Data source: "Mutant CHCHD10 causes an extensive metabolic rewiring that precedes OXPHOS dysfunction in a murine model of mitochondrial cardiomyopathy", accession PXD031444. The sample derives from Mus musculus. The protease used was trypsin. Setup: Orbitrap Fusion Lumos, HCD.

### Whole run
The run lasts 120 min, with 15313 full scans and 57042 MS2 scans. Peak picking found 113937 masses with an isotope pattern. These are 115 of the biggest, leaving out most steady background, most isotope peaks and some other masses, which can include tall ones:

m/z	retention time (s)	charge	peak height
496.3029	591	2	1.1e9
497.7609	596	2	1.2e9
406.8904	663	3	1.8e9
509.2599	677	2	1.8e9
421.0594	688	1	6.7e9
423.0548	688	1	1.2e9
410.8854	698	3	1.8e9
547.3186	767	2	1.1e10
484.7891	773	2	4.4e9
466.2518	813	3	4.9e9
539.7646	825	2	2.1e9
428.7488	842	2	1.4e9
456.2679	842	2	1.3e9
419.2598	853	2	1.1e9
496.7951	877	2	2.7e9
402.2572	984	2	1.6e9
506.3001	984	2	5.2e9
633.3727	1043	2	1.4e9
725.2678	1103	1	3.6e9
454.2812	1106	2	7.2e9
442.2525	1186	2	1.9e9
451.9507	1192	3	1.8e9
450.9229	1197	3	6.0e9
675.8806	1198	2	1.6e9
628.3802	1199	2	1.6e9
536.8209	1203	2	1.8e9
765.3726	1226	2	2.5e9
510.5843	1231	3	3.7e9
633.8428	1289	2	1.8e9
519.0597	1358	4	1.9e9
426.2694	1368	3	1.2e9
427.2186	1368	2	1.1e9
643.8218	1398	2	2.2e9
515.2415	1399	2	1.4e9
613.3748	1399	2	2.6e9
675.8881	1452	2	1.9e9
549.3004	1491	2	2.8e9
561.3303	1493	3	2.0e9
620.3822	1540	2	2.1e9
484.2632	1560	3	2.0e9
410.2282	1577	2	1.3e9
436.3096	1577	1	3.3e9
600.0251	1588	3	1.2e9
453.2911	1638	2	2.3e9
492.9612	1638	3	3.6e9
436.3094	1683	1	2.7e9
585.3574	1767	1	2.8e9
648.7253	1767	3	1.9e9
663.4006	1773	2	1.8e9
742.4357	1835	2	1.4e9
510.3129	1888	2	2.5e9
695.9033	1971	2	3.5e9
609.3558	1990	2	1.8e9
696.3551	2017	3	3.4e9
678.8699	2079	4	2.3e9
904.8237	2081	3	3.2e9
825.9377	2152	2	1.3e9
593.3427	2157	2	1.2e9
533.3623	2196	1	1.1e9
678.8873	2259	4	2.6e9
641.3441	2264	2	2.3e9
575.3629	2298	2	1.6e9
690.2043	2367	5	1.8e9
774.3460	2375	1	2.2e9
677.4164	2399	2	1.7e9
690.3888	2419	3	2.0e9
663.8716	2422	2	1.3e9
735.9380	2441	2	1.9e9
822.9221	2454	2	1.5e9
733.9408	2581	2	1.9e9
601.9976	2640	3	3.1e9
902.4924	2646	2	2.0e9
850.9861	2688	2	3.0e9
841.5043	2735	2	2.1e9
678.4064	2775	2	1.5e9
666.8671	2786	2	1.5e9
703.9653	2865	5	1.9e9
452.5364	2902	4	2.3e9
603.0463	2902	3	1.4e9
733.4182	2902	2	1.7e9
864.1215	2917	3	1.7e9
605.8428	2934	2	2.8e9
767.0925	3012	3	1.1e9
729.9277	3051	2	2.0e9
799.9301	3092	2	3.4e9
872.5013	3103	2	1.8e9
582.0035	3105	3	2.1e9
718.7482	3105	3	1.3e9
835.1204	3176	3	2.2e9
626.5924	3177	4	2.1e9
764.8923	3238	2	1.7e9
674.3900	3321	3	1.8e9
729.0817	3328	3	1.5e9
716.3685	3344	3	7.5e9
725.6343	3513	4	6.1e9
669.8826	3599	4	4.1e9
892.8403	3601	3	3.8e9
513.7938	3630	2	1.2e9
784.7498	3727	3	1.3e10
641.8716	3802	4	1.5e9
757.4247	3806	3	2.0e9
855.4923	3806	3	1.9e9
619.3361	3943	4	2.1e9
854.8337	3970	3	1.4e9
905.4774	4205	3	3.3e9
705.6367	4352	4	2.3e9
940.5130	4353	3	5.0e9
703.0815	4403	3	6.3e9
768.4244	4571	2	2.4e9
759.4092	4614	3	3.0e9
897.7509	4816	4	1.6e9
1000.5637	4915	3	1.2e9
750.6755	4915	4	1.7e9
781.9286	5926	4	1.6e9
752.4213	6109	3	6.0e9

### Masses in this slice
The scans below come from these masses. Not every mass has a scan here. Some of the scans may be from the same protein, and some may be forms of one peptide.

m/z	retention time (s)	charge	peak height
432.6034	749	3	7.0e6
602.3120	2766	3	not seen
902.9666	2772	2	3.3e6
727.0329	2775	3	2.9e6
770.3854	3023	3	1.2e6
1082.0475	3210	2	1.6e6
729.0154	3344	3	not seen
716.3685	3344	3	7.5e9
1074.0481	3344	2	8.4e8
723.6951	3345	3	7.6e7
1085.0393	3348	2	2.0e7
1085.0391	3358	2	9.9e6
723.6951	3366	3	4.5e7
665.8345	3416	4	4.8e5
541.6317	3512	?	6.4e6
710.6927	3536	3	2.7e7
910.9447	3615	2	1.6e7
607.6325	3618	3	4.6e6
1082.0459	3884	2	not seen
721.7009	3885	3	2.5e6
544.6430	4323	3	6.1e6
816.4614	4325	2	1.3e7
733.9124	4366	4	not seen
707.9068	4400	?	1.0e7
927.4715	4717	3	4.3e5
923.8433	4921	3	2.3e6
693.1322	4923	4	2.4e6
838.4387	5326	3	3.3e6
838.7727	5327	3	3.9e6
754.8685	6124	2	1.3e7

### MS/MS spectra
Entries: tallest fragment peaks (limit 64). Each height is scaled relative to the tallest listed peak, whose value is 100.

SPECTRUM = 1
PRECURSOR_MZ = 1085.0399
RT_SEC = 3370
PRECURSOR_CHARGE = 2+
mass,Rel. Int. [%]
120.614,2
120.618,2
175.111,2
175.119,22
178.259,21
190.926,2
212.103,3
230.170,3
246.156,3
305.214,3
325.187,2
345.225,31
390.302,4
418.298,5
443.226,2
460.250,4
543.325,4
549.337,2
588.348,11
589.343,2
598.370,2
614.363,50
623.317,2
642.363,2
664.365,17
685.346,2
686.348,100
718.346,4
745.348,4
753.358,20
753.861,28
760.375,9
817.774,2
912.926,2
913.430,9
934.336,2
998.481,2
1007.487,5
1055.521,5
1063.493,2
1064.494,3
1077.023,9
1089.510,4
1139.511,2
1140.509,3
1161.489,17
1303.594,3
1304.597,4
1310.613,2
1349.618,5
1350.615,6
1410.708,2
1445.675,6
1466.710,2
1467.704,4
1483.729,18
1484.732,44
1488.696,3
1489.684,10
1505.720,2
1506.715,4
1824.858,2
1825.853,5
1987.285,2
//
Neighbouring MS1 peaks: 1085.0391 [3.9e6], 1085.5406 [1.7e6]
Best candidate: [TMTpro]-IMDPNIVGNEHYDVAR and a sodium ion in place of a proton (+21.982 Da), position not fixed by the fragments, probability 90%
Interpreted peaks:
175.119 → y1
246.156 → y2
345.225 → y3
460.250 → y4
623.317 → y5
760.375 → y6
1483.729 → y13
418.298 → b1
549.337 → b2
686.348 → b3
1824.858 → b13
912.926 → b13(2+)
443.226 → y4-NH3
1466.710 → y13-NH3
390.302 → a1
325.187 → PNI internal
305.214 → cleaved tag
1825.853 → b13 M+1

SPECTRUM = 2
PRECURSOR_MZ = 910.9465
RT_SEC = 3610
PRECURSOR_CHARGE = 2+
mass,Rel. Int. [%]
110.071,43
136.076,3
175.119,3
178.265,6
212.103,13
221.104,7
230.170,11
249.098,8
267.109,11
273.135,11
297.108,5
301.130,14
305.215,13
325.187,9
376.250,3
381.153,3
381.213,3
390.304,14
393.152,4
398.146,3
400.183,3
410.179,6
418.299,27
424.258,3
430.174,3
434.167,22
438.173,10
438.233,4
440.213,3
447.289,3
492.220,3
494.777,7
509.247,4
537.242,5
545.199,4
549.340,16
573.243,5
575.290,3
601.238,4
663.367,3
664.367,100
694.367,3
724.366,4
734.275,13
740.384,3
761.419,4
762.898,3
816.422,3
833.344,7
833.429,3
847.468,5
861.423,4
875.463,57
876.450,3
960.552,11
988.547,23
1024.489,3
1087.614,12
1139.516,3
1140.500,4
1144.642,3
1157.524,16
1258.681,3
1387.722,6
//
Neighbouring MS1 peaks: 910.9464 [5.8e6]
Best candidate: [TMTpro]-IMDPNIVGNEHYD, probability 99%
Interpreted peaks:
297.108 → y2
434.167 → y3
734.275 → y6
833.344 → y7
1157.524 → y10
418.299 → b1
549.340 → b2
664.367 → b3
761.419 → b4
875.463 → b5
988.547 → b6
1087.614 → b7
1144.642 → b8
1258.681 → b9
1387.722 → b10
762.898 → b11(2+)
545.199 → y4-H2O
1139.516 → y10-H2O
1140.500 → y10-NH3
390.304 → a1
847.468 → a5
960.552 → a6
212.103 → PN internal
249.098 → EH-H2O internal
267.109 → EH internal
273.135 → HY-CO internal
301.130 → HY internal
325.187 → PNI internal
381.153 → NEH internal
400.183 → VGNE internal
424.258 → PNIV internal
430.174 → EHY internal
438.173 → GNEH internal
440.213 → DPNI internal
110.071 → immonium H
136.076 → immonium Y
305.215 → cleaved tag

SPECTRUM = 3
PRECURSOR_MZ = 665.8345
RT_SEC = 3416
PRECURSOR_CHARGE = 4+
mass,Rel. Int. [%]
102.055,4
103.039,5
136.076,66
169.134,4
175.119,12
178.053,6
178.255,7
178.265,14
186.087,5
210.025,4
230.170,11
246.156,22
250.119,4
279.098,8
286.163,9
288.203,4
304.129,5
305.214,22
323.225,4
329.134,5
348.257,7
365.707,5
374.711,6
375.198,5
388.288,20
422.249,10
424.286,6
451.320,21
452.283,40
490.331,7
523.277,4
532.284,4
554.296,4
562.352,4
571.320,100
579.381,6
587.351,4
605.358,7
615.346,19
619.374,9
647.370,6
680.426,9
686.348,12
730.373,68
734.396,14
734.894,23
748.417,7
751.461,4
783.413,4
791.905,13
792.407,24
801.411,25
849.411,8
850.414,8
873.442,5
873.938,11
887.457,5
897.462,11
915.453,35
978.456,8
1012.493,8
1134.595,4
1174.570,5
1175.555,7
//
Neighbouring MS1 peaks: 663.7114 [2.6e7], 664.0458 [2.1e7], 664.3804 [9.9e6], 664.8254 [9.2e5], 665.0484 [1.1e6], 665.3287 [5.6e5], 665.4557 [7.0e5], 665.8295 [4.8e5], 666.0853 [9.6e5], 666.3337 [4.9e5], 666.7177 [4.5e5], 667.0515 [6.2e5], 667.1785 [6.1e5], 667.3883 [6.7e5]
Best candidate: [TMTpro]-FYDANYDGK[TMTpro]EYDPVEAR, probability 99%
Interpreted peaks:
175.119 → y1
246.156 → y2
375.198 → y3
571.320 → y5
286.163 → y5(2+)
686.348 → y6
849.411 → y7
978.456 → y8
734.396 → y10(2+)
791.905 → y11(2+)
873.442 → y12(2+)
452.283 → b1
615.346 → b2
730.373 → b3
801.411 → b4
915.453 → b5
554.296 → y5-NH3
424.286 → a1
587.351 → a2
887.457 → a5
186.087 → AN internal
279.098 → YD internal
490.331 → GK[TMTpro] internal
562.352 → K[TMTpro]E internal
605.358 → DGK[TMTpro] internal
619.374 → GK[TMTpro]E internal
102.055 → immonium E
136.076 → immonium Y
305.214 → cleaved tag
734.894 → y10(2+) M+1
792.407 → y11(2+) M+1
850.414 → y7 M+1

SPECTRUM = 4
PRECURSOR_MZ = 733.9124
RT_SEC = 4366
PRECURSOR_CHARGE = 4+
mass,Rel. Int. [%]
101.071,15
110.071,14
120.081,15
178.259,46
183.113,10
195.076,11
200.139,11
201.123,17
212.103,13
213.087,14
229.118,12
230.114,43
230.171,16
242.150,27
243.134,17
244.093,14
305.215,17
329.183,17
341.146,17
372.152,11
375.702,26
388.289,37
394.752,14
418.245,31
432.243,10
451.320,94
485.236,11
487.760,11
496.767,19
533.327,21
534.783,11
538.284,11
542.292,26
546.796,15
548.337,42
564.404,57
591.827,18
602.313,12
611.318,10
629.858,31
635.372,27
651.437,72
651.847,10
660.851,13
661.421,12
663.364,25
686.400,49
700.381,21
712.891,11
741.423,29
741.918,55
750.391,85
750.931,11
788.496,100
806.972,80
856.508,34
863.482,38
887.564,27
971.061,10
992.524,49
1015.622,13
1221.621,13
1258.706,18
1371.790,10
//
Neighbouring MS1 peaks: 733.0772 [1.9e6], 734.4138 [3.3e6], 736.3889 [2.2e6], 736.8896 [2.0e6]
Best candidate: SDK[TMTpro]DLETQVIQLNEQVHSLK[TMTpro], probability 99%
Interpreted peaks:
451.320 → y1
564.404 → y2
651.437 → y3
788.496 → y4
394.752 → y4(2+)
887.564 → y5
1015.622 → y6
1258.706 → y8
629.858 → y8(2+)
1371.790 → y9
686.400 → y9(2+)
806.972 → y11(2+)
856.508 → y12(2+)
971.061 → y14(2+)
635.372 → b3
750.391 → b4
375.702 → b4(2+)
863.482 → b5
432.243 → b5(2+)
992.524 → b6
496.767 → b6(2+)
1221.621 → b8
611.318 → b8(2+)
660.851 → b9(2+)
741.423 → y10-H2O(2+)
741.918 → y10-NH3(2+)
487.760 → b6-H2O(2+)
538.284 → b7-H2O(2+)
602.313 → b8-H2O(2+)
651.847 → b9-H2O(2+)
183.113 → SL-H2O internal
201.123 → SL internal
212.103 → TQ-H2O internal
229.118 → DL internal
230.114 → TQ internal
242.150 → IQ internal
243.134 → LE internal
244.093 → NE internal
329.183 → TQV internal
372.152 → NEQ internal
485.236 → QLNE internal
548.337 → DK[TMTpro] internal
661.421 → K[TMTpro]DL internal
663.364 → DK[TMTpro]D internal
101.071 → immonium Q
110.071 → immonium H
305.215 → cleaved tag

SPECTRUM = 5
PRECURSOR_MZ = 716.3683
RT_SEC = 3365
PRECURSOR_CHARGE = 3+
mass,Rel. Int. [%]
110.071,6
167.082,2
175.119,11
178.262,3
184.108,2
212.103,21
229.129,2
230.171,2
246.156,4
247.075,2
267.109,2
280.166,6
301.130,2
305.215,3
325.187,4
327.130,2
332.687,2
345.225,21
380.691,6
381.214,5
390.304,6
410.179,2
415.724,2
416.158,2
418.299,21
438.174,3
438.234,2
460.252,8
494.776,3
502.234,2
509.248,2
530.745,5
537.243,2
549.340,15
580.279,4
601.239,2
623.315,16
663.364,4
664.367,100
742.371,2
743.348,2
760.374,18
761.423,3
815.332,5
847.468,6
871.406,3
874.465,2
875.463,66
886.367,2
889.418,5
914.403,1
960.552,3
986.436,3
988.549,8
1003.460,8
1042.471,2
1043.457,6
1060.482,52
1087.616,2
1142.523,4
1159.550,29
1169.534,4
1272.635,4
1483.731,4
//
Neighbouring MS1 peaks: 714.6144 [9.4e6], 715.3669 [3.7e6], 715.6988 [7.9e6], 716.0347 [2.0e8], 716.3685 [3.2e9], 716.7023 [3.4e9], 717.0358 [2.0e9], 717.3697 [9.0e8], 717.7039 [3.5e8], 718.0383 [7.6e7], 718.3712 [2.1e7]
Compared with scan 1, this peptide measures about 21.98 Da lighter. The peaks in common include scan 1's b2, y1, y2, y3, y4, y5, y6 and y13. Shifted by that mass: scan 1's b3 to 664.367.
Best candidate: [TMTpro]-IMDPNIVGNEHYDVAR, probability 99%
Interpreted peaks:
175.119 → y1
246.156 → y2
345.225 → y3
460.252 → y4
623.315 → y5
760.374 → y6
380.691 → y6(2+)
889.418 → y7
1003.460 → y8
502.234 → y8(2+)
1060.482 → y9
530.745 → y9(2+)
1159.550 → y10
580.279 → y10(2+)
1272.635 → y11
1483.731 → y13
742.371 → y13(2+)
418.299 → b1
549.340 → b2
664.367 → b3
761.423 → b4
875.463 → b5
988.549 → b6
1087.616 → b7
229.129 → y2-NH3
743.348 → y6-NH3
871.406 → y7-H2O
986.436 → y8-NH3
1042.471 → y9-H2O
1043.457 → y9-NH3
1142.523 → y10-NH3
390.304 → a1
847.468 → a5
960.552 → a6
184.108 → PN-CO internal
212.103 → PN internal
247.075 → MD internal
267.109 → EH internal
301.130 → HY internal
325.187 → PNI internal
327.130 → DPN internal
416.158 → HYD internal
438.174 → GNEH internal
110.071 → immonium H
305.215 → cleaved tag

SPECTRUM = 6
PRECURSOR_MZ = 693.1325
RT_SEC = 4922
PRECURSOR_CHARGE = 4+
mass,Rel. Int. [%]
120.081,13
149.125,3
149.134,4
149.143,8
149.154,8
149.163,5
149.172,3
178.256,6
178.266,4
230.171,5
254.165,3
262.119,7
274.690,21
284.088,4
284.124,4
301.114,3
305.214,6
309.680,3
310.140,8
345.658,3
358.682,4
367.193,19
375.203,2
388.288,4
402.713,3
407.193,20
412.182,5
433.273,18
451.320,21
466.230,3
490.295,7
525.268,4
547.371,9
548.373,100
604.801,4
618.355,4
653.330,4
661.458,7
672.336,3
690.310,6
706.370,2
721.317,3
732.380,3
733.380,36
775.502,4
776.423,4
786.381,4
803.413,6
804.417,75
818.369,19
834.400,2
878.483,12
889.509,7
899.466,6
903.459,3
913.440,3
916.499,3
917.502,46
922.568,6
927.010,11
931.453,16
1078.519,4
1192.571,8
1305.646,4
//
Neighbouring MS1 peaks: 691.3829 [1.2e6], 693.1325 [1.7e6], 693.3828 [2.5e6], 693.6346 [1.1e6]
Best candidate: [TMTpro]-QGQDAIPPPDPGEQIFNLPK[TMTpro], probability 99%
Interpreted peaks:
451.320 → y1
548.373 → y2
274.690 → y2(2+)
661.458 → y3
775.502 → y4
922.568 → y5
878.483 → y13(2+)
927.010 → y14(2+)
433.273 → b1
490.295 → b2
618.355 → b3
733.380 → b4
804.417 → b5
917.502 → b6
776.423 → a5
889.509 → a6
262.119 → FN internal
284.124 → PGE internal
301.114 → GQD internal
310.140 → PPD internal
375.203 → IFN internal
407.193 → PPPD internal
412.182 → PGEQ internal
525.268 → PGEQI internal
672.336 → PGEQIF internal
120.081 → immonium F
305.214 → cleaved tag

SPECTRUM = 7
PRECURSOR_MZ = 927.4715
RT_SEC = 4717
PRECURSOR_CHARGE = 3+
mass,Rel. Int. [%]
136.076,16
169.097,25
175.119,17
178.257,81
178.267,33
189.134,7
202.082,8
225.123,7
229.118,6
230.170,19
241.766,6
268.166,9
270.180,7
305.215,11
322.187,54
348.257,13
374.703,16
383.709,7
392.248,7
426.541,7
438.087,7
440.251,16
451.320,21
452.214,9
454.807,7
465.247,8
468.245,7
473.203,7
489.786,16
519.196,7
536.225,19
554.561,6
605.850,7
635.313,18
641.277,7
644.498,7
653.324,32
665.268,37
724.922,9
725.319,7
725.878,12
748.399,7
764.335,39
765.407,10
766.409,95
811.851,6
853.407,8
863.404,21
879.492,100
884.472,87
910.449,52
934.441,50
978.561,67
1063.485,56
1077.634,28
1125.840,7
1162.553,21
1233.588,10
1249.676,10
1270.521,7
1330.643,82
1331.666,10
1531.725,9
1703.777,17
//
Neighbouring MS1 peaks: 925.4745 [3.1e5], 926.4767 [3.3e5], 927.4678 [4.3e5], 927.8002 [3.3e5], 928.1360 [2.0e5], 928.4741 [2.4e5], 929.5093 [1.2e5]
Best candidate: [TMTpro]-C[Carbamidomethyl]STLLVVGDNSPAVEAVVEC[Carbamidomethyl]NSR, probability 99%
Interpreted peaks:
175.119 → y1
536.225 → y4
665.268 → y5
764.335 → y6
863.404 → y7
934.441 → y8
1063.485 → y9
1162.553 → y10
1233.588 → y11
1330.643 → y12
1531.725 → y14
1703.777 → y16
465.247 → b1
653.324 → b3
766.409 → b4
879.492 → b5
978.561 → b6
1077.634 → b7
1249.676 → b9
519.196 → y4-NH3
635.313 → b3-H2O
748.399 → b4-H2O
169.097 → PA internal
202.082 → NS internal
229.118 → VE internal
268.166 → PAV internal
270.180 → AVV internal
468.245 → PAVEA internal
305.215 → cleaved tag

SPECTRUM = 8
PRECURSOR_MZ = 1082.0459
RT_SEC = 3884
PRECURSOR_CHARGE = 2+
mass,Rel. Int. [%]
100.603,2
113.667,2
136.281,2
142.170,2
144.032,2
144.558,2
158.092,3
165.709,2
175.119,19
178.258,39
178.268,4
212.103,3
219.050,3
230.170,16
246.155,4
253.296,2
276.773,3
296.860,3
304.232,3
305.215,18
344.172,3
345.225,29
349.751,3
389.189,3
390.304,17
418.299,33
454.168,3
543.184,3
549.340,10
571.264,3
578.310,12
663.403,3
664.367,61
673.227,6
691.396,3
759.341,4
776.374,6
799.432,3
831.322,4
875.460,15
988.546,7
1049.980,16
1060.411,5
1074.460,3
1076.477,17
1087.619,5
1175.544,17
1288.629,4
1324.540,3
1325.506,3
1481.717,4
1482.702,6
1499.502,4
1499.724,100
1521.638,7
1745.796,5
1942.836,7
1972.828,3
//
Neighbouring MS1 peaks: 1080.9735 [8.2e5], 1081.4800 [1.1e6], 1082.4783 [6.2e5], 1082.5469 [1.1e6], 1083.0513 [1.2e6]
Compared with scan 5, this peptide measures about 15.99 Da heavier. The peaks in common include that scan's b2, b3, b5, b6, b7, y1, y2 and y3. Shifted by that mass: scan 5's y6 to 776.374, y9 to 1076.477, y10 to 1175.544, y11 to 1288.629, y13 to 1499.724.
Best candidate: [TMTpro]-IMDPNIVGNEH[Oxidation]YDVAR, probability 70%
Interpreted peaks:
175.119 → y1
246.155 → y2
345.225 → y3
776.374 → y6
1076.477 → y9
1175.544 → y10
1288.629 → y11
1499.724 → y13
1745.796 → y15
418.299 → b1
549.340 → b2
664.367 → b3
875.460 → b5
988.546 → b6
1087.619 → b7
158.092 → y1-NH3
759.341 → y6-NH3
1481.717 → y13-H2O
1482.702 → y13-NH3
390.304 → a1
212.103 → PN internal
454.168 → GNEH[Oxidation] internal
305.215 → cleaved tag

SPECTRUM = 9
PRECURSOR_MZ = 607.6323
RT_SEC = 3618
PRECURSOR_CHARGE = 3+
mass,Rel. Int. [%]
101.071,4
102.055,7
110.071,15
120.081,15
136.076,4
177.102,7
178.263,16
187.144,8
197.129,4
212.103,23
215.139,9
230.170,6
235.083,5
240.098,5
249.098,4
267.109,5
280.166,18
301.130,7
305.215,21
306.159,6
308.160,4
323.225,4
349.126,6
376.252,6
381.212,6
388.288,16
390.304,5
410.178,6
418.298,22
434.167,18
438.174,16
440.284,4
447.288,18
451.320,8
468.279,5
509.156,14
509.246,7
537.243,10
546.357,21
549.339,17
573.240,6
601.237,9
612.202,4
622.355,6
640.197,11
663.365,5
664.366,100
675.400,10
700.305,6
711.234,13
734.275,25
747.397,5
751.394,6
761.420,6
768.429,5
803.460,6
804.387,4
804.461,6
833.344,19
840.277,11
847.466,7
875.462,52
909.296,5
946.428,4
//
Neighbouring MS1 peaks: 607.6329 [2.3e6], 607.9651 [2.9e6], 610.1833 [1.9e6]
The same neutral mass as scan 2, at another charge and at about the same time. Shared peaks include scan 2's b1, b2, b3, b4, b5, y3, y6 and y7.
Best candidate: [TMTpro]-IMDPNIVGNEHYD, probability 99%
Interpreted peaks:
434.167 → y3
734.275 → y6
833.344 → y7
946.428 → y8
418.298 → b1
549.339 → b2
664.366 → b3
761.420 → b4
875.462 → b5
390.304 → a1
847.466 → a5
438.174 → GNEH internal
102.055 → immonium E
110.071 → immonium H
136.076 → immonium Y
305.215 → cleaved tag

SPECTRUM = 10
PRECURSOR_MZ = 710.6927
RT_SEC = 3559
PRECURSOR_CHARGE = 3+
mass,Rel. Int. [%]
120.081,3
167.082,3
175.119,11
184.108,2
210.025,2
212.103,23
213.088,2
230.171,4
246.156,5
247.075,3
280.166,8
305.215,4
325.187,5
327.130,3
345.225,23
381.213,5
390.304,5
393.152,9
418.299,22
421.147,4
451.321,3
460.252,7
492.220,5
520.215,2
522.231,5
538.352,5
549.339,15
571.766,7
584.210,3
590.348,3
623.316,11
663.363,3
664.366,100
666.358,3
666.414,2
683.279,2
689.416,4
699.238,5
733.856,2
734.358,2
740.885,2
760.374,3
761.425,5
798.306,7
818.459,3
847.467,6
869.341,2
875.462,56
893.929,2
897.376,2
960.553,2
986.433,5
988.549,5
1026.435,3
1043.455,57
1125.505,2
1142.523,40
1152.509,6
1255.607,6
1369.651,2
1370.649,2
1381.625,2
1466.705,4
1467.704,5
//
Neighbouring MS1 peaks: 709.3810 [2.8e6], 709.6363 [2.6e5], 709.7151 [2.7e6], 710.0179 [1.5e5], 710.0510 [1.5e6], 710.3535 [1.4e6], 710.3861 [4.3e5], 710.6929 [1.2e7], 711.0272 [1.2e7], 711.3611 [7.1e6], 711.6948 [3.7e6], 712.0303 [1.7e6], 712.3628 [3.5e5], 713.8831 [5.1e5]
Relative to scan 5, this peptide measures about 17.03 Da lighter. Recurring here: scan 5's b5, b6, y1, y2, y3, y4, y5 and y6. Shifted by that mass, divided by the ion's charge: scan 5's y8 to 986.433, y9 to 1043.455, y9(2+) to 522.231, y10 to 1142.523, y10(2+) to 571.766.
Best candidate: [TMTpro]-IMDPNIVGN[Ammonia-loss]EHYDVAR, probability 70%
Interpreted peaks:
175.119 → y1
246.156 → y2
345.225 → y3
460.252 → y4
623.316 → y5
760.374 → y6
986.433 → y8
1043.455 → y9
522.231 → y9(2+)
1142.523 → y10
571.766 → y10(2+)
1255.607 → y11
1369.651 → y12
1466.705 → y13
733.856 → y13(2+)
418.299 → b1
549.339 → b2
664.366 → b3
761.425 → b4
875.462 → b5
988.549 → b6
1026.435 → y9-NH3
1125.505 → y10-NH3
390.304 → a1
847.467 → a5
960.553 → a6
184.108 → PN-CO internal
212.103 → PN internal
213.088 → DP internal
247.075 → MD internal
325.187 → PNI internal
327.130 → DPN internal
421.147 → GN[Ammonia-loss]EH internal
305.215 → cleaved tag
734.358 → y13(2+) M+1
1370.649 → y12 M+1
1467.704 → y13 M+1

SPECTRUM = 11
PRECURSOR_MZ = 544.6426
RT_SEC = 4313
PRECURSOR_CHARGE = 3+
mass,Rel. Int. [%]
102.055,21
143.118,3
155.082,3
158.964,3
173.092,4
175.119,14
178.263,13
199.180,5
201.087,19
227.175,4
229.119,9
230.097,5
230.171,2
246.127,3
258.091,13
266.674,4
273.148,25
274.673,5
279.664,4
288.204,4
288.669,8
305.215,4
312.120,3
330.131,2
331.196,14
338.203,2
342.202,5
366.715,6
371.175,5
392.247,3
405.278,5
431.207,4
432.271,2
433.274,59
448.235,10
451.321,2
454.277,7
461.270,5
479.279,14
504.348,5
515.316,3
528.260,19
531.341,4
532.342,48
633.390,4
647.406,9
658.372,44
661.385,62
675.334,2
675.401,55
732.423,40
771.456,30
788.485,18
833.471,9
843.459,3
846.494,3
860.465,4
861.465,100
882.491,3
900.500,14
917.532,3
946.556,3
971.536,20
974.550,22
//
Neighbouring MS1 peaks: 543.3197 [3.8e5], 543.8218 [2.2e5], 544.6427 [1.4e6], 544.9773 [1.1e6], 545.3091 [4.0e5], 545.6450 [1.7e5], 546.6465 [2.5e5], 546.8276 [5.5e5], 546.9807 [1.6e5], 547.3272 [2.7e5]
Best candidate: [TMTpro]-QVEAELLPC[Carbamidomethyl]LR, probability 99%
Interpreted peaks:
175.119 → y1
288.204 → y2
448.235 → y3
273.148 → y4(2+)
658.372 → y5
771.456 → y6
900.500 → y7
971.536 → y8
433.274 → b1
532.342 → b2
661.385 → b3
732.423 → b4
861.465 → b5
974.550 → b6
431.207 → y3-NH3
528.260 → y4-NH3
882.491 → y7-H2O
515.316 → b2-NH3
843.459 → b5-H2O
405.278 → a1
504.348 → a2
633.390 → a3
833.471 → a5
946.556 → a6
173.092 → EA-CO internal
199.180 → LL-CO internal
201.087 → EA internal
227.175 → LL internal
229.119 → VE internal
230.097 → PC[Carbamidomethyl]-CO internal
258.091 → PC[Carbamidomethyl] internal
312.120 → EAE-H2O internal
330.131 → EAE internal
371.175 → LPC[Carbamidomethyl] internal
102.055 → immonium E
305.215 → cleaved tag

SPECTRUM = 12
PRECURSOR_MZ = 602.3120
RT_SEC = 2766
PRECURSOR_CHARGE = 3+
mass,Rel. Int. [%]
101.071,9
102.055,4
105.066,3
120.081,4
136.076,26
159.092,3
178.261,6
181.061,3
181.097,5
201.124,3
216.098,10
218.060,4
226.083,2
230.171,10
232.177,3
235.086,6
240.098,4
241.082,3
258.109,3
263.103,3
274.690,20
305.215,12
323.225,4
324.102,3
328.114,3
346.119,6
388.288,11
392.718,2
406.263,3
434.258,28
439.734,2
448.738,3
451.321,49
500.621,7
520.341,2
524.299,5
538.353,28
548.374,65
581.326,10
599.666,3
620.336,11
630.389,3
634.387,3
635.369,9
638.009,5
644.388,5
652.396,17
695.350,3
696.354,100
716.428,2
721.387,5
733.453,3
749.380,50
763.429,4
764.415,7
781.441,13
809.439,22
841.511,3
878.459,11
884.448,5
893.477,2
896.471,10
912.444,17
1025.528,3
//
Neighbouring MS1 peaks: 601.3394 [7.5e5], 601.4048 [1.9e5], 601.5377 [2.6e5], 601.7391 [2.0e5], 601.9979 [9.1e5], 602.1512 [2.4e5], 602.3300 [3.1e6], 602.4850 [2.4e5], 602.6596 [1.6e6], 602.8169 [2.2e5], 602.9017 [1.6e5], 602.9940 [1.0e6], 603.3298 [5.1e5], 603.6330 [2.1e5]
Best candidate: [TMTpro]-EWEYC[Carbamidomethyl]GQPK[TMTpro], probability 99%
Interpreted peaks:
451.321 → y1
548.374 → y2
274.690 → y2(2+)
733.453 → y4
893.477 → y5
434.258 → b1
620.336 → b2
749.380 → b3
912.444 → b4
716.428 → y4-NH3
406.263 → a1
721.387 → a3
884.448 → a4
218.060 → C[Carbamidomethyl]G internal
324.102 → YC[Carbamidomethyl] internal
346.119 → C[Carbamidomethyl]GQ internal
101.071 → immonium Q
102.055 → immonium E
136.076 → immonium Y
159.092 → immonium W
305.215 → cleaved tag

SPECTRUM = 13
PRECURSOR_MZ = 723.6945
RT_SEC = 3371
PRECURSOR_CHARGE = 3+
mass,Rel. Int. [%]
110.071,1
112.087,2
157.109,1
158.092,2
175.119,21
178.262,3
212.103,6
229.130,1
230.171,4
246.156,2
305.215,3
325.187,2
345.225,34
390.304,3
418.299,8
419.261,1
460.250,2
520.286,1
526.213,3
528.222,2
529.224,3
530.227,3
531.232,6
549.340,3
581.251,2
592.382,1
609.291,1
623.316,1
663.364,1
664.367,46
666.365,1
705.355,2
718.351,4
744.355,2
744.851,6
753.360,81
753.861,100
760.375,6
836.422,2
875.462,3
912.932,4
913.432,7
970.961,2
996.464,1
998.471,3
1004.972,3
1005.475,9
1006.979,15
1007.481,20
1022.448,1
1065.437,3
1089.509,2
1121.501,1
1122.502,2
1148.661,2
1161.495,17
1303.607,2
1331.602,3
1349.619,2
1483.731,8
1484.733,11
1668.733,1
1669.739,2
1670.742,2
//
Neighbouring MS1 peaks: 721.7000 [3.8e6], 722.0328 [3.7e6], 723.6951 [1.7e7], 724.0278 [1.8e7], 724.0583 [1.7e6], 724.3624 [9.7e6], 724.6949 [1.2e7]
The same neutral mass as scan 1, at another charge and at about the same time. A modification may sit on another residue here, which would move the fragments between the two sites. Shared peaks include scan 1's b2, b13(2+), y1, y2, y3, y4, y5 and y6.
Best candidate: [TMTpro]-IMDPNIVGNEHYDVAR and a sodium ion in place of a proton (+21.982 Da), position not fixed by the fragments, probability 90%
Interpreted peaks:
175.119 → y1
246.156 → y2
345.225 → y3
460.250 → y4
623.316 → y5
760.375 → y6
753.360 → y13(2+)
418.299 → b1
549.340 → b2
664.367 → b3
875.462 → b5
912.932 → b13(2+)
157.109 → y1-H2O
158.092 → y1-NH3
229.130 → y2-NH3
1065.437 → y9-NH3
744.355 → y13-H2O(2+)
744.851 → y13-NH3(2+)
390.304 → a1
212.103 → PN internal
325.187 → PNI internal
110.071 → immonium H
112.087 → immonium R-NH3
305.215 → cleaved tag
753.861 → y13(2+) M+1
913.432 → b13(2+) M+1

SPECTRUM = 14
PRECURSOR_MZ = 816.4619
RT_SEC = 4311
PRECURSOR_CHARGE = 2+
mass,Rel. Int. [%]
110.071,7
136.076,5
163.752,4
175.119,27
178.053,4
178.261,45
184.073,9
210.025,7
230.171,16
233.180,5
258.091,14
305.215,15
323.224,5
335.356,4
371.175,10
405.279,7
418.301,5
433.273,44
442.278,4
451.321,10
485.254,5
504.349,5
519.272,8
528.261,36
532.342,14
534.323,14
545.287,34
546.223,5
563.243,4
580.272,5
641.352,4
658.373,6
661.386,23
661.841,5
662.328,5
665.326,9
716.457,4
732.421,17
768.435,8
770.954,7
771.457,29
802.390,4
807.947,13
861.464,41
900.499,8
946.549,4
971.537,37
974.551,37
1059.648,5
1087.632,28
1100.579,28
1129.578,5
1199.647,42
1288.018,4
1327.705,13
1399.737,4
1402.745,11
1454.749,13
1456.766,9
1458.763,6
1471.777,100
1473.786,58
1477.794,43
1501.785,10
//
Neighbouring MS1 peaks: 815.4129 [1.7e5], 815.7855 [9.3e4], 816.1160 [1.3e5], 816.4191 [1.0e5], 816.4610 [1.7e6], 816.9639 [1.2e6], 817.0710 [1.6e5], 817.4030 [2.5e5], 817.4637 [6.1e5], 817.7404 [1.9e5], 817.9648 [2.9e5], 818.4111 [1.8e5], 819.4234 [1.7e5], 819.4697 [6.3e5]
Same neutral mass as scan 11, at another charge and at about the same time. Recurring here: scan 11's b4, b5, b6, y1, y5, y6, y7 and y8.
Best candidate: [TMTpro]-QVEAELLPC[Carbamidomethyl]LR, probability 99%
Interpreted peaks:
175.119 → y1
545.287 → y4
658.373 → y5
771.457 → y6
900.499 → y7
971.537 → y8
1100.579 → y9
1199.647 → y10
433.273 → b1
532.342 → b2
661.386 → b3
732.421 → b4
861.464 → b5
974.551 → b6
1087.632 → b7
528.261 → y4-NH3
405.279 → a1
504.349 → a2
946.549 → a6
807.947 → p-NH3(2+)
258.091 → PC[Carbamidomethyl] internal
371.175 → LPC[Carbamidomethyl] internal
305.215 → cleaved tag

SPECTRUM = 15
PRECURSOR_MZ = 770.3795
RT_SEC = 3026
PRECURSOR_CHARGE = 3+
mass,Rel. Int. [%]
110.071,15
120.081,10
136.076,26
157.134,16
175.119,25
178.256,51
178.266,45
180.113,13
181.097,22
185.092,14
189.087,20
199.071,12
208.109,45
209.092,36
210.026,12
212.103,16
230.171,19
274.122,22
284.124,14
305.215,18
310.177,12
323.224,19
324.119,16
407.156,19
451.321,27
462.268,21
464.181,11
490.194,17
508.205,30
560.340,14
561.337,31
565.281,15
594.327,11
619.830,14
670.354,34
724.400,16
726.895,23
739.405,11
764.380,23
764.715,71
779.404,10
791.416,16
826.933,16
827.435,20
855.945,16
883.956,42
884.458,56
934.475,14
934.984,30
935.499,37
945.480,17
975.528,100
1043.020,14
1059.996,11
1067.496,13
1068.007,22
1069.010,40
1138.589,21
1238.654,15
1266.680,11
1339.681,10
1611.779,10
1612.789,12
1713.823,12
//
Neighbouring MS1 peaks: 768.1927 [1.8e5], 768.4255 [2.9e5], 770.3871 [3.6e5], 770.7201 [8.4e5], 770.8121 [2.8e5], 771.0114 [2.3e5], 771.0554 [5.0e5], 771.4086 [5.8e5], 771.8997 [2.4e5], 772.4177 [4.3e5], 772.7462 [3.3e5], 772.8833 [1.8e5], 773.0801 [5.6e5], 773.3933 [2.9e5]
Best candidate: no confident match

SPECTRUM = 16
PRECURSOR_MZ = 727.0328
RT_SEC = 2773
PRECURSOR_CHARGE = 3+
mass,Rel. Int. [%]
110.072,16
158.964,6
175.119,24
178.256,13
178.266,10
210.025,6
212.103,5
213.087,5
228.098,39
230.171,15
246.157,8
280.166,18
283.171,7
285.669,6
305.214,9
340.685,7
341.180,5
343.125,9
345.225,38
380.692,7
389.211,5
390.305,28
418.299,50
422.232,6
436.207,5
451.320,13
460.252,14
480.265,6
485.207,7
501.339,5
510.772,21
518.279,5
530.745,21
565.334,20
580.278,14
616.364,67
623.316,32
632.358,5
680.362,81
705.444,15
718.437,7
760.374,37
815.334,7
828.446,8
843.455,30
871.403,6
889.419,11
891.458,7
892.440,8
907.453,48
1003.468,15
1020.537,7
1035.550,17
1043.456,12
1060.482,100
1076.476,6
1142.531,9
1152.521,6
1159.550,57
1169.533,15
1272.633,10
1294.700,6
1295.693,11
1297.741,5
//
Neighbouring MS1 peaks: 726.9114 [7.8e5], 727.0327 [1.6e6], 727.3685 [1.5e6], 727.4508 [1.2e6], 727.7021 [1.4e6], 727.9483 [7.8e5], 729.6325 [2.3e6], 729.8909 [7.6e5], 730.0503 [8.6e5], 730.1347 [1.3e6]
Compared with scan 5, this peptide measures about 31.99 Da heavier. Recurring here: scan 5's y6(2+), y7, y8, y9, y9(2+), y10, y10(2+) and y11. Shifted by that mass: that scan's b5 to 907.453, b6 to 1020.537.
Best candidate: [TMTpro]-IM[Oxidation]DP[Oxidation]NIVGNEHYDVAR, probability 65%
Interpreted peaks:
175.119 → y1
246.157 → y2
345.225 → y3
460.252 → y4
623.316 → y5
760.374 → y6
380.692 → y6(2+)
889.419 → y7
1003.468 → y8
1060.482 → y9
530.745 → y9(2+)
1159.550 → y10
580.278 → y10(2+)
1272.633 → y11
418.299 → b1
565.334 → b2
680.362 → b3
907.453 → b5
1020.537 → b6
871.403 → y7-H2O
436.207 → y7-H2O(2+)
1043.456 → y9-NH3
1142.531 → y10-NH3
501.339 → b2-CH4SO
616.364 → b3-CH4SO
843.455 → b5-CH4SO
390.305 → a1
228.098 → P[Oxidation]N internal
341.180 → P[Oxidation]NI internal
343.125 → DP[Oxidation]N internal
110.072 → immonium H
305.214 → cleaved tag

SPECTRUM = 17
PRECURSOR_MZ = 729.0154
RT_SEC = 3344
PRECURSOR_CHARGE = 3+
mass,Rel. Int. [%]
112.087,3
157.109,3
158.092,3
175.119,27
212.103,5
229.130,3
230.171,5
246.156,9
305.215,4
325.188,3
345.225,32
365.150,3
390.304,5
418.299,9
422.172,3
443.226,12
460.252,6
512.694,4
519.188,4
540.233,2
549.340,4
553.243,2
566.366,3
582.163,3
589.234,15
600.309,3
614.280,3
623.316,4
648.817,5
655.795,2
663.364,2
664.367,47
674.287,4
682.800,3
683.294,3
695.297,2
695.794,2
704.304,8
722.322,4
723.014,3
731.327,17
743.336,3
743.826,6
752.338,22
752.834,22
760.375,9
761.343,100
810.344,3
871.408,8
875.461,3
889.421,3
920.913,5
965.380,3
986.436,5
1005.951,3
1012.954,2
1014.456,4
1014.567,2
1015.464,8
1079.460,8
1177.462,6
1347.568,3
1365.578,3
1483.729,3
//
Relative to scan 5, this peptide measures about 37.94 Da heavier. Recurring here: scan 5's b3, b5, y1, y2, y3, y4, y5 and y6. Moved by the same mass, divided by the ion's charge: that scan's y13(2+) to 761.343.
Best candidate: [TMTpro]-IMDPNIVGNEHYDVAR, carrying a calcium ion in place of two protons (+37.947 Da) at an undetermined site, probability 90%
Interpreted peaks:
175.119 → y1
246.156 → y2
345.225 → y3
460.252 → y4
623.316 → y5
760.375 → y6
655.795 → y11(2+)
761.343 → y13(2+)
418.299 → b1
549.340 → b2
664.367 → b3
875.461 → b5
920.913 → b13(2+)
157.109 → y1-H2O
158.092 → y1-NH3
229.130 → y2-NH3
443.226 → y4-NH3
512.694 → y8-NH3(2+)
704.304 → y12-NH3(2+)
752.338 → y13-H2O(2+)
752.834 → y13-NH3(2+)
810.344 → y14-NH3(2+)
390.304 → a1
723.014 → p-H2O(3+)
212.103 → PN internal
325.188 → PNI internal
582.163 → NE[Cation:Ca]HY internal
112.087 → immonium R-NH3
305.215 → cleaved tag

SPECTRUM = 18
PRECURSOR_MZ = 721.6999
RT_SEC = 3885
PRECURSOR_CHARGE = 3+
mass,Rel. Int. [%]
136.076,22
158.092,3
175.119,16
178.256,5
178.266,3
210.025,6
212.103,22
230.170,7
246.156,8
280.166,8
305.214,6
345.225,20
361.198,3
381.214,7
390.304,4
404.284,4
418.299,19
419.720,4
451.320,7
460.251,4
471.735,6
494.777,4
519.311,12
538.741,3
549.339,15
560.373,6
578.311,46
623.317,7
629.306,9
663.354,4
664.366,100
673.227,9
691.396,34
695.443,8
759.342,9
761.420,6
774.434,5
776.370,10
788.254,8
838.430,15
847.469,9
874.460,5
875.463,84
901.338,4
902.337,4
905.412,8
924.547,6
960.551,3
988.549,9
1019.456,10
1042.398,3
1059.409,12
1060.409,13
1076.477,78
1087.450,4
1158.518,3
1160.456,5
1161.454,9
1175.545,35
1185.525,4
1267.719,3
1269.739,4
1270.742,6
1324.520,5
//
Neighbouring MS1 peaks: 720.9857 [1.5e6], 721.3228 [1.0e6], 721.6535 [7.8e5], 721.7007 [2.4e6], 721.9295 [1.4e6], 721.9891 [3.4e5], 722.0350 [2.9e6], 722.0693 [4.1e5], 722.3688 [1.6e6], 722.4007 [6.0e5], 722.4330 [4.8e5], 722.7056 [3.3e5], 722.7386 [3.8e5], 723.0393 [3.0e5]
Compared with scan 5, the neutral mass is about 15.99 Da heavier. Recurring here: that scan's b4, b5, b6, y1, y2, y3, y4 and y5. Moved by the same mass, divided by the ion's charge: that scan's y6 to 776.370, y7 to 905.412, y8 to 1019.456, y9 to 1076.477, y9(2+) to 538.741.
Best candidate: [TMTpro]-IMDPNIVGNEH[Oxidation]YDVAR, probability 90%
Interpreted peaks:
175.119 → y1
246.156 → y2
345.225 → y3
460.251 → y4
623.317 → y5
776.370 → y6
905.412 → y7
1019.456 → y8
1076.477 → y9
538.741 → y9(2+)
1175.545 → y10
418.299 → b1
549.339 → b2
664.366 → b3
761.420 → b4
875.463 → b5
988.549 → b6
158.092 → y1-NH3
759.342 → y6-NH3
1158.518 → y10-NH3
390.304 → a1
847.469 → a5
960.551 → a6
212.103 → PN internal
136.076 → immonium Y
305.214 → cleaved tag

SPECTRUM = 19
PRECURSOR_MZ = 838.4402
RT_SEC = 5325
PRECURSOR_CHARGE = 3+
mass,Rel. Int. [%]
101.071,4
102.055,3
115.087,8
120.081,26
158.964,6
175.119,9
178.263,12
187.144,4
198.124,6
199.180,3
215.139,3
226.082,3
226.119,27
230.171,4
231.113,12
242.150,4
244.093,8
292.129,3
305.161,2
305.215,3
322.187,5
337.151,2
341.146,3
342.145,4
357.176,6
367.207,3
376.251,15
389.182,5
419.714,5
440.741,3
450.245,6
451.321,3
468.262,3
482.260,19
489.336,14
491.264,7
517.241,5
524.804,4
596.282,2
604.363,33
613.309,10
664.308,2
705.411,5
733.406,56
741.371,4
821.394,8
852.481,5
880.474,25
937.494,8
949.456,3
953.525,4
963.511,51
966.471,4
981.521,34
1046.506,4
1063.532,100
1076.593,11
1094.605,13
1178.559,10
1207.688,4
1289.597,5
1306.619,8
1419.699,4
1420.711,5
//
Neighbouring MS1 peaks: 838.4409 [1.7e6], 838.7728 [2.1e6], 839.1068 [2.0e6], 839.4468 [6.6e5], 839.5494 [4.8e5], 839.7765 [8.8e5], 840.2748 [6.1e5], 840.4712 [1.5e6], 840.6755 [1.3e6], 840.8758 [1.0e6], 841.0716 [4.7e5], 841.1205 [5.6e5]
Best candidate: [TMTpro]-ALDEFTIIQDPQPQYQFR, probability 99%
Interpreted peaks:
175.119 → y1
322.187 → y2
450.245 → y3
613.309 → y4
741.371 → y5
419.714 → y6(2+)
966.471 → y7
1063.532 → y8
1178.559 → y9
1306.619 → y10
1419.699 → y11
376.251 → b1
489.336 → b2
604.363 → b3
733.406 → b4
880.474 → b5
981.521 → b6
1094.605 → b7
1207.688 → b8
305.161 → y2-NH3
596.282 → y4-NH3
821.394 → y6-NH3
949.456 → y7-NH3
1046.506 → y8-NH3
1289.597 → y10-NH3
963.511 → b6-H2O
1076.593 → b7-H2O
705.411 → a4
852.481 → a5
953.525 → a6
187.144 → TI-CO internal
198.124 → PQ-CO internal
215.139 → TI internal
226.119 → PQ internal
242.150 → IQ internal
244.093 → QD internal
292.129 → QY internal
341.146 → QDP internal
357.176 → IQD internal
389.182 → PQY internal
517.241 → QPQY internal
664.308 → PQYQF internal
101.071 → immonium Q
102.055 → immonium E
120.081 → immonium F
305.215 → cleaved tag
1420.711 → y11 M+1

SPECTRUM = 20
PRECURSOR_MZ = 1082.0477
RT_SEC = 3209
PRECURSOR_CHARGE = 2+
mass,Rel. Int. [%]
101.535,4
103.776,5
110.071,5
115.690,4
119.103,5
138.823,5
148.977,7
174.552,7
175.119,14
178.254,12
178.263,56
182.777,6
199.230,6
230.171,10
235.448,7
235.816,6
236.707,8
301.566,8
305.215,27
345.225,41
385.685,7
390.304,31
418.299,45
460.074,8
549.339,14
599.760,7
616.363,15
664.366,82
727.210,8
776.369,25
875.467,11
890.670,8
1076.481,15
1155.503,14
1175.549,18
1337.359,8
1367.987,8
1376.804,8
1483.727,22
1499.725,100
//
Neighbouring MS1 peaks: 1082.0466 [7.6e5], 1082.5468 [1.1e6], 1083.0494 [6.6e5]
Same neutral mass as scan 18, at another charge, but 11 min earlier. The peaks in common include that scan's b2, b3, b5, y1, y3, y6, y9 and y10.
Best candidate: [TMTpro]-IMDPNIVGNEH[Oxidation]YDVAR, probability 70%
Interpreted peaks:
175.119 → y1
345.225 → y3
776.369 → y6
1076.481 → y9
1175.549 → y10
1499.725 → y13
418.299 → b1
549.339 → b2
664.366 → b3
875.467 → b5
390.304 → a1
110.071 → immonium H
305.215 → cleaved tag

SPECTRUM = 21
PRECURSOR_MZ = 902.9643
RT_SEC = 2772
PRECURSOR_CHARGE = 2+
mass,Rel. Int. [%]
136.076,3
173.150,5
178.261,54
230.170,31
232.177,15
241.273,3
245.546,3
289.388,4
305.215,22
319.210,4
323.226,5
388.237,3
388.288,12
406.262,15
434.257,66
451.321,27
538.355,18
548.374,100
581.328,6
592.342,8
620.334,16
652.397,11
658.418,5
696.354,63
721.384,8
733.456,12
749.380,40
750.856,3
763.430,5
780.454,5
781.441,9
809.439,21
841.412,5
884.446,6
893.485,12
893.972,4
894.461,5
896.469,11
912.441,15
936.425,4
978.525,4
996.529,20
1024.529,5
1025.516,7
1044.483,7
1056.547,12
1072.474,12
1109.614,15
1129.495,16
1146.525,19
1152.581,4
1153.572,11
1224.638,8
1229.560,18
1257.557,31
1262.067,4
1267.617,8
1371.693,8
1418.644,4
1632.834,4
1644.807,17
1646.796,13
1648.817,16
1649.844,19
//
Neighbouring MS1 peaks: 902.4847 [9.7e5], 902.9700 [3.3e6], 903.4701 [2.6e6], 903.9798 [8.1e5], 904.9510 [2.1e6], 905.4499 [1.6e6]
The same neutral mass as scan 12, in a different charge state and at about the same time. Recurring here: that scan's b1, b2, b3, b4, y1, y2, y4 and y5.
Best candidate: [TMTpro]-EWEYC[Carbamidomethyl]GQPK[TMTpro], probability 99%
Interpreted peaks:
451.321 → y1
548.374 → y2
733.456 → y4
893.485 → y5
1056.547 → y6
434.257 → b1
620.334 → b2
749.380 → b3
912.441 → b4
1072.474 → b5
1129.495 → b6
1257.557 → b7
658.418 → y3-H2O
406.262 → a1
592.342 → a2
721.384 → a3
884.446 → a4
1044.483 → a5
1229.560 → a7
136.076 → immonium Y
305.215 → cleaved tag

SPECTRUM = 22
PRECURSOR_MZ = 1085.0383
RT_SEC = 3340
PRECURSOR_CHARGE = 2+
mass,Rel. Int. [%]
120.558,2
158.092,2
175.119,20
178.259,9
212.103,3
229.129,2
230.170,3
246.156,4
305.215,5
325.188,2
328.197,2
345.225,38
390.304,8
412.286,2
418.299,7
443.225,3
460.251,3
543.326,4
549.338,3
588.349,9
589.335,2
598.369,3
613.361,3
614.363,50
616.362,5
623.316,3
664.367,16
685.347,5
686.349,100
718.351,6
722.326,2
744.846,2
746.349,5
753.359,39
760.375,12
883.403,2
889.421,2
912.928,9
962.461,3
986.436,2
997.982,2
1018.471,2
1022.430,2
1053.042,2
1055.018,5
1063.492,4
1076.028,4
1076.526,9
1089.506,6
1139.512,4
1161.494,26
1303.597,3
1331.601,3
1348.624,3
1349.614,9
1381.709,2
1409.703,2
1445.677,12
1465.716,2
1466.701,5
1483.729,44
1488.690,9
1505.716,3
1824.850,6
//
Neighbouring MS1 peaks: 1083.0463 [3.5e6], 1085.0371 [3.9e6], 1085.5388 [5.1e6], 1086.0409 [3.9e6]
Same neutral mass as scan 13, in a different charge state. A modification may sit on another residue here, which would move the fragments between the two sites. Shared peaks include that scan's b2, b13(2+), y1, y2, y3, y4, y5 and y6.
Best candidate: [TMTpro]-IMDPNIVGNEHYDVAR plus a sodium ion in place of a proton (+21.982 Da), site not determined, probability 90%
Interpreted peaks:
175.119 → y1
246.156 → y2
345.225 → y3
460.251 → y4
623.316 → y5
760.375 → y6
889.421 → y7
1483.729 → y13
418.299 → b1
549.338 → b2
686.349 → b3
1409.703 → b10
1824.850 → b13
912.928 → b13(2+)
962.461 → b14(2+)
997.982 → b15(2+)
158.092 → y1-NH3
229.129 → y2-NH3
328.197 → y3-NH3
443.225 → y4-NH3
986.436 → y8-NH3
1465.716 → y13-H2O
1466.701 → y13-NH3
390.304 → a1
1381.709 → a10
1076.028 → p-H2O(2+)
1076.526 → p-NH3(2+)
212.103 → PN internal
325.188 → PNI internal
305.215 → cleaved tag

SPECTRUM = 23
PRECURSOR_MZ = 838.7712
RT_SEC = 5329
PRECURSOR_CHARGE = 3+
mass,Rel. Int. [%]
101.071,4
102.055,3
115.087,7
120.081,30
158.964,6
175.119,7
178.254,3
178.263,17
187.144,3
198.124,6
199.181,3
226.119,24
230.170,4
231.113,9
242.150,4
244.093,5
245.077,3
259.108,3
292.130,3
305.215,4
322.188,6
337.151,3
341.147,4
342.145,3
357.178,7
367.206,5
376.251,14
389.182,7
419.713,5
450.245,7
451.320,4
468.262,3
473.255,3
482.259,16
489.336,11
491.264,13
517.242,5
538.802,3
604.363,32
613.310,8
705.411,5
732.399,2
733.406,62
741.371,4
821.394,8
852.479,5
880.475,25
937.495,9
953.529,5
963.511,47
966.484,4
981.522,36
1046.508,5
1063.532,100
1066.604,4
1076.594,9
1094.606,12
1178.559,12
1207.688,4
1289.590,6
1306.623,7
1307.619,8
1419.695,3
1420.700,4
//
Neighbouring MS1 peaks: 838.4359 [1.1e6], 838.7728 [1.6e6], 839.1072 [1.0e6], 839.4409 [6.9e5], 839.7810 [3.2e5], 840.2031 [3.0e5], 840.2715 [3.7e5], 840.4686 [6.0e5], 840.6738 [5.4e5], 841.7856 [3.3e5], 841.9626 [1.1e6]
Best candidate: [TMTpro]-ALDEFTIIQDPQPQYQFR as its M+1 isotope, probability 98%
Interpreted peaks:
175.119 → y1
322.188 → y2
450.245 → y3
613.310 → y4
741.371 → y5
419.713 → y6(2+)
966.484 → y7
1063.532 → y8
1178.559 → y9
1306.623 → y10
1419.695 → y11
376.251 → b1
489.336 → b2
604.363 → b3
733.406 → b4
880.475 → b5
981.522 → b6
1094.606 → b7
1207.688 → b8
821.394 → y6-NH3
1046.508 → y8-NH3
1289.590 → y10-NH3
963.511 → b6-H2O
1076.594 → b7-H2O
705.411 → a4
852.479 → a5
953.529 → a6
1066.604 → a7
198.124 → PQ-CO internal
226.119 → PQ internal
242.150 → IQ internal
244.093 → QD internal
245.077 → DE internal
292.130 → QY internal
341.147 → QDP internal
357.178 → IQD internal
389.182 → PQY internal
517.242 → QPQY internal
101.071 → immonium Q
102.055 → immonium E
120.081 → immonium F
305.215 → cleaved tag
1307.619 → y10 M+1
1420.700 → y11 M+1

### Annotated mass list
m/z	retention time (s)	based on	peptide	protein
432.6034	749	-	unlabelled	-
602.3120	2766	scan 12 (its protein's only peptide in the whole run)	[TMTpro]-EWEYC[Carbamidomethyl]GQPK[TMTpro]	Ptrh2 (rests on one peptide)
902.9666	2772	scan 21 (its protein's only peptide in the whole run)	[TMTpro]-EWEYC[Carbamidomethyl]GQPK[TMTpro]	Ptrh2 (rests on one peptide)
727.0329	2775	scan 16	[TMTpro]-IM[Oxidation]DP[Oxidation]NIVGNEHYDVAR (uncertain)	Atp5f1b, if the peptide is right
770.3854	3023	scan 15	unlabelled	-
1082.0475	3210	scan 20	[TMTpro]-IMDPNIVGNEH[Oxidation]YDVAR (uncertain)	Atp5f1b, if the peptide is right
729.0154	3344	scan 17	[TMTpro]-IMDPNIVGNEHYDVAR with a calcium ion in place of two protons (+37.947 Da); the site is not settled	Atp5f1b
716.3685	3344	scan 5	[TMTpro]-IMDPNIVGNEHYDVAR	Atp5f1b
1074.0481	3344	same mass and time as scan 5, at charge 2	[TMTpro]-IMDPNIVGNEHYDVAR	Atp5f1b
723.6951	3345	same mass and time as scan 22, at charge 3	[TMTpro]-IMDPNIVGNEHYDVAR with a sodium ion in place of a proton (+21.982 Da); the site is not settled	Atp5f1b
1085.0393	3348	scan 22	[TMTpro]-IMDPNIVGNEHYDVAR plus a sodium ion in place of a proton (+21.982 Da), site not determined	Atp5f1b
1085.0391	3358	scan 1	[TMTpro]-IMDPNIVGNEHYDVAR with a sodium ion in place of a proton (+21.982 Da) (unlocalised)	Atp5f1b
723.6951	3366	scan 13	[TMTpro]-IMDPNIVGNEHYDVAR + a sodium ion in place of a proton (+21.982 Da) (site open)	Atp5f1b
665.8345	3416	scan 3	[TMTpro]-FYDANYDGK[TMTpro]EYDPVEAR	Mapre2
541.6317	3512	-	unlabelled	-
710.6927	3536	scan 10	[TMTpro]-IMDPNIVGN[Ammonia-loss]EHYDVAR (uncertain)	Atp5f1b, if the peptide is right
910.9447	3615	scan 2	[TMTpro]-IMDPNIVGNEHYD	Atp5f1b
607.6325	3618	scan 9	[TMTpro]-IMDPNIVGNEHYD	Atp5f1b
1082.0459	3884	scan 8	[TMTpro]-IMDPNIVGNEH[Oxidation]YDVAR (uncertain)	Atp5f1b, if the peptide is right
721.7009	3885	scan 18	[TMTpro]-IMDPNIVGNEH[Oxidation]YDVAR	Atp5f1b
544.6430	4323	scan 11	[TMTpro]-QVEAELLPC[Carbamidomethyl]LR	Akr7a2
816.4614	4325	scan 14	[TMTpro]-QVEAELLPC[Carbamidomethyl]LR	Akr7a2
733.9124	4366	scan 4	SDK[TMTpro]DLETQVIQLNEQVHSLK[TMTpro]	Mapre2
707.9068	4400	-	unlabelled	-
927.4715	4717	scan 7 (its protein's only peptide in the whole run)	[TMTpro]-C[Carbamidomethyl]STLLVVGDNSPAVEAVVEC[Carbamidomethyl]NSR	Ndrg3 (rests on one peptide)
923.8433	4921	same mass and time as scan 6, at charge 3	[TMTpro]-QGQDAIPPPDPGEQIFNLPK[TMTpro]	Mapre2
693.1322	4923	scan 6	[TMTpro]-QGQDAIPPPDPGEQIFNLPK[TMTpro]	Mapre2
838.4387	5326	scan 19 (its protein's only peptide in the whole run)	[TMTpro]-ALDEFTIIQDPQPQYQFR	C1ra (or a close relative) (rests on one peptide)
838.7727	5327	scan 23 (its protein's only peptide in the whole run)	[TMTpro]-ALDEFTIIQDPQPQYQFR as its M+1 isotope	C1ra (or a close relative) (rests on one peptide)
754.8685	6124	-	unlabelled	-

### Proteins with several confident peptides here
- Scans 1, 2, 5, 9, 13, 17, 18 and 22: 2 peptides of ATP synthase F(1) complex catalytic subunit beta, mitochondrial (Atp5f1b, P56480). These scans cover residues 407-422 of its 529 residues. Scans 8, 10, 16 and 20 may belong here too.
- Scans 3, 4 and 6: 3 peptides of Microtubule-associated protein RP/EB family member 2 (Mapre2, Q8R001). These scans cover residues 156-192 and 235-254 of its 326 residues.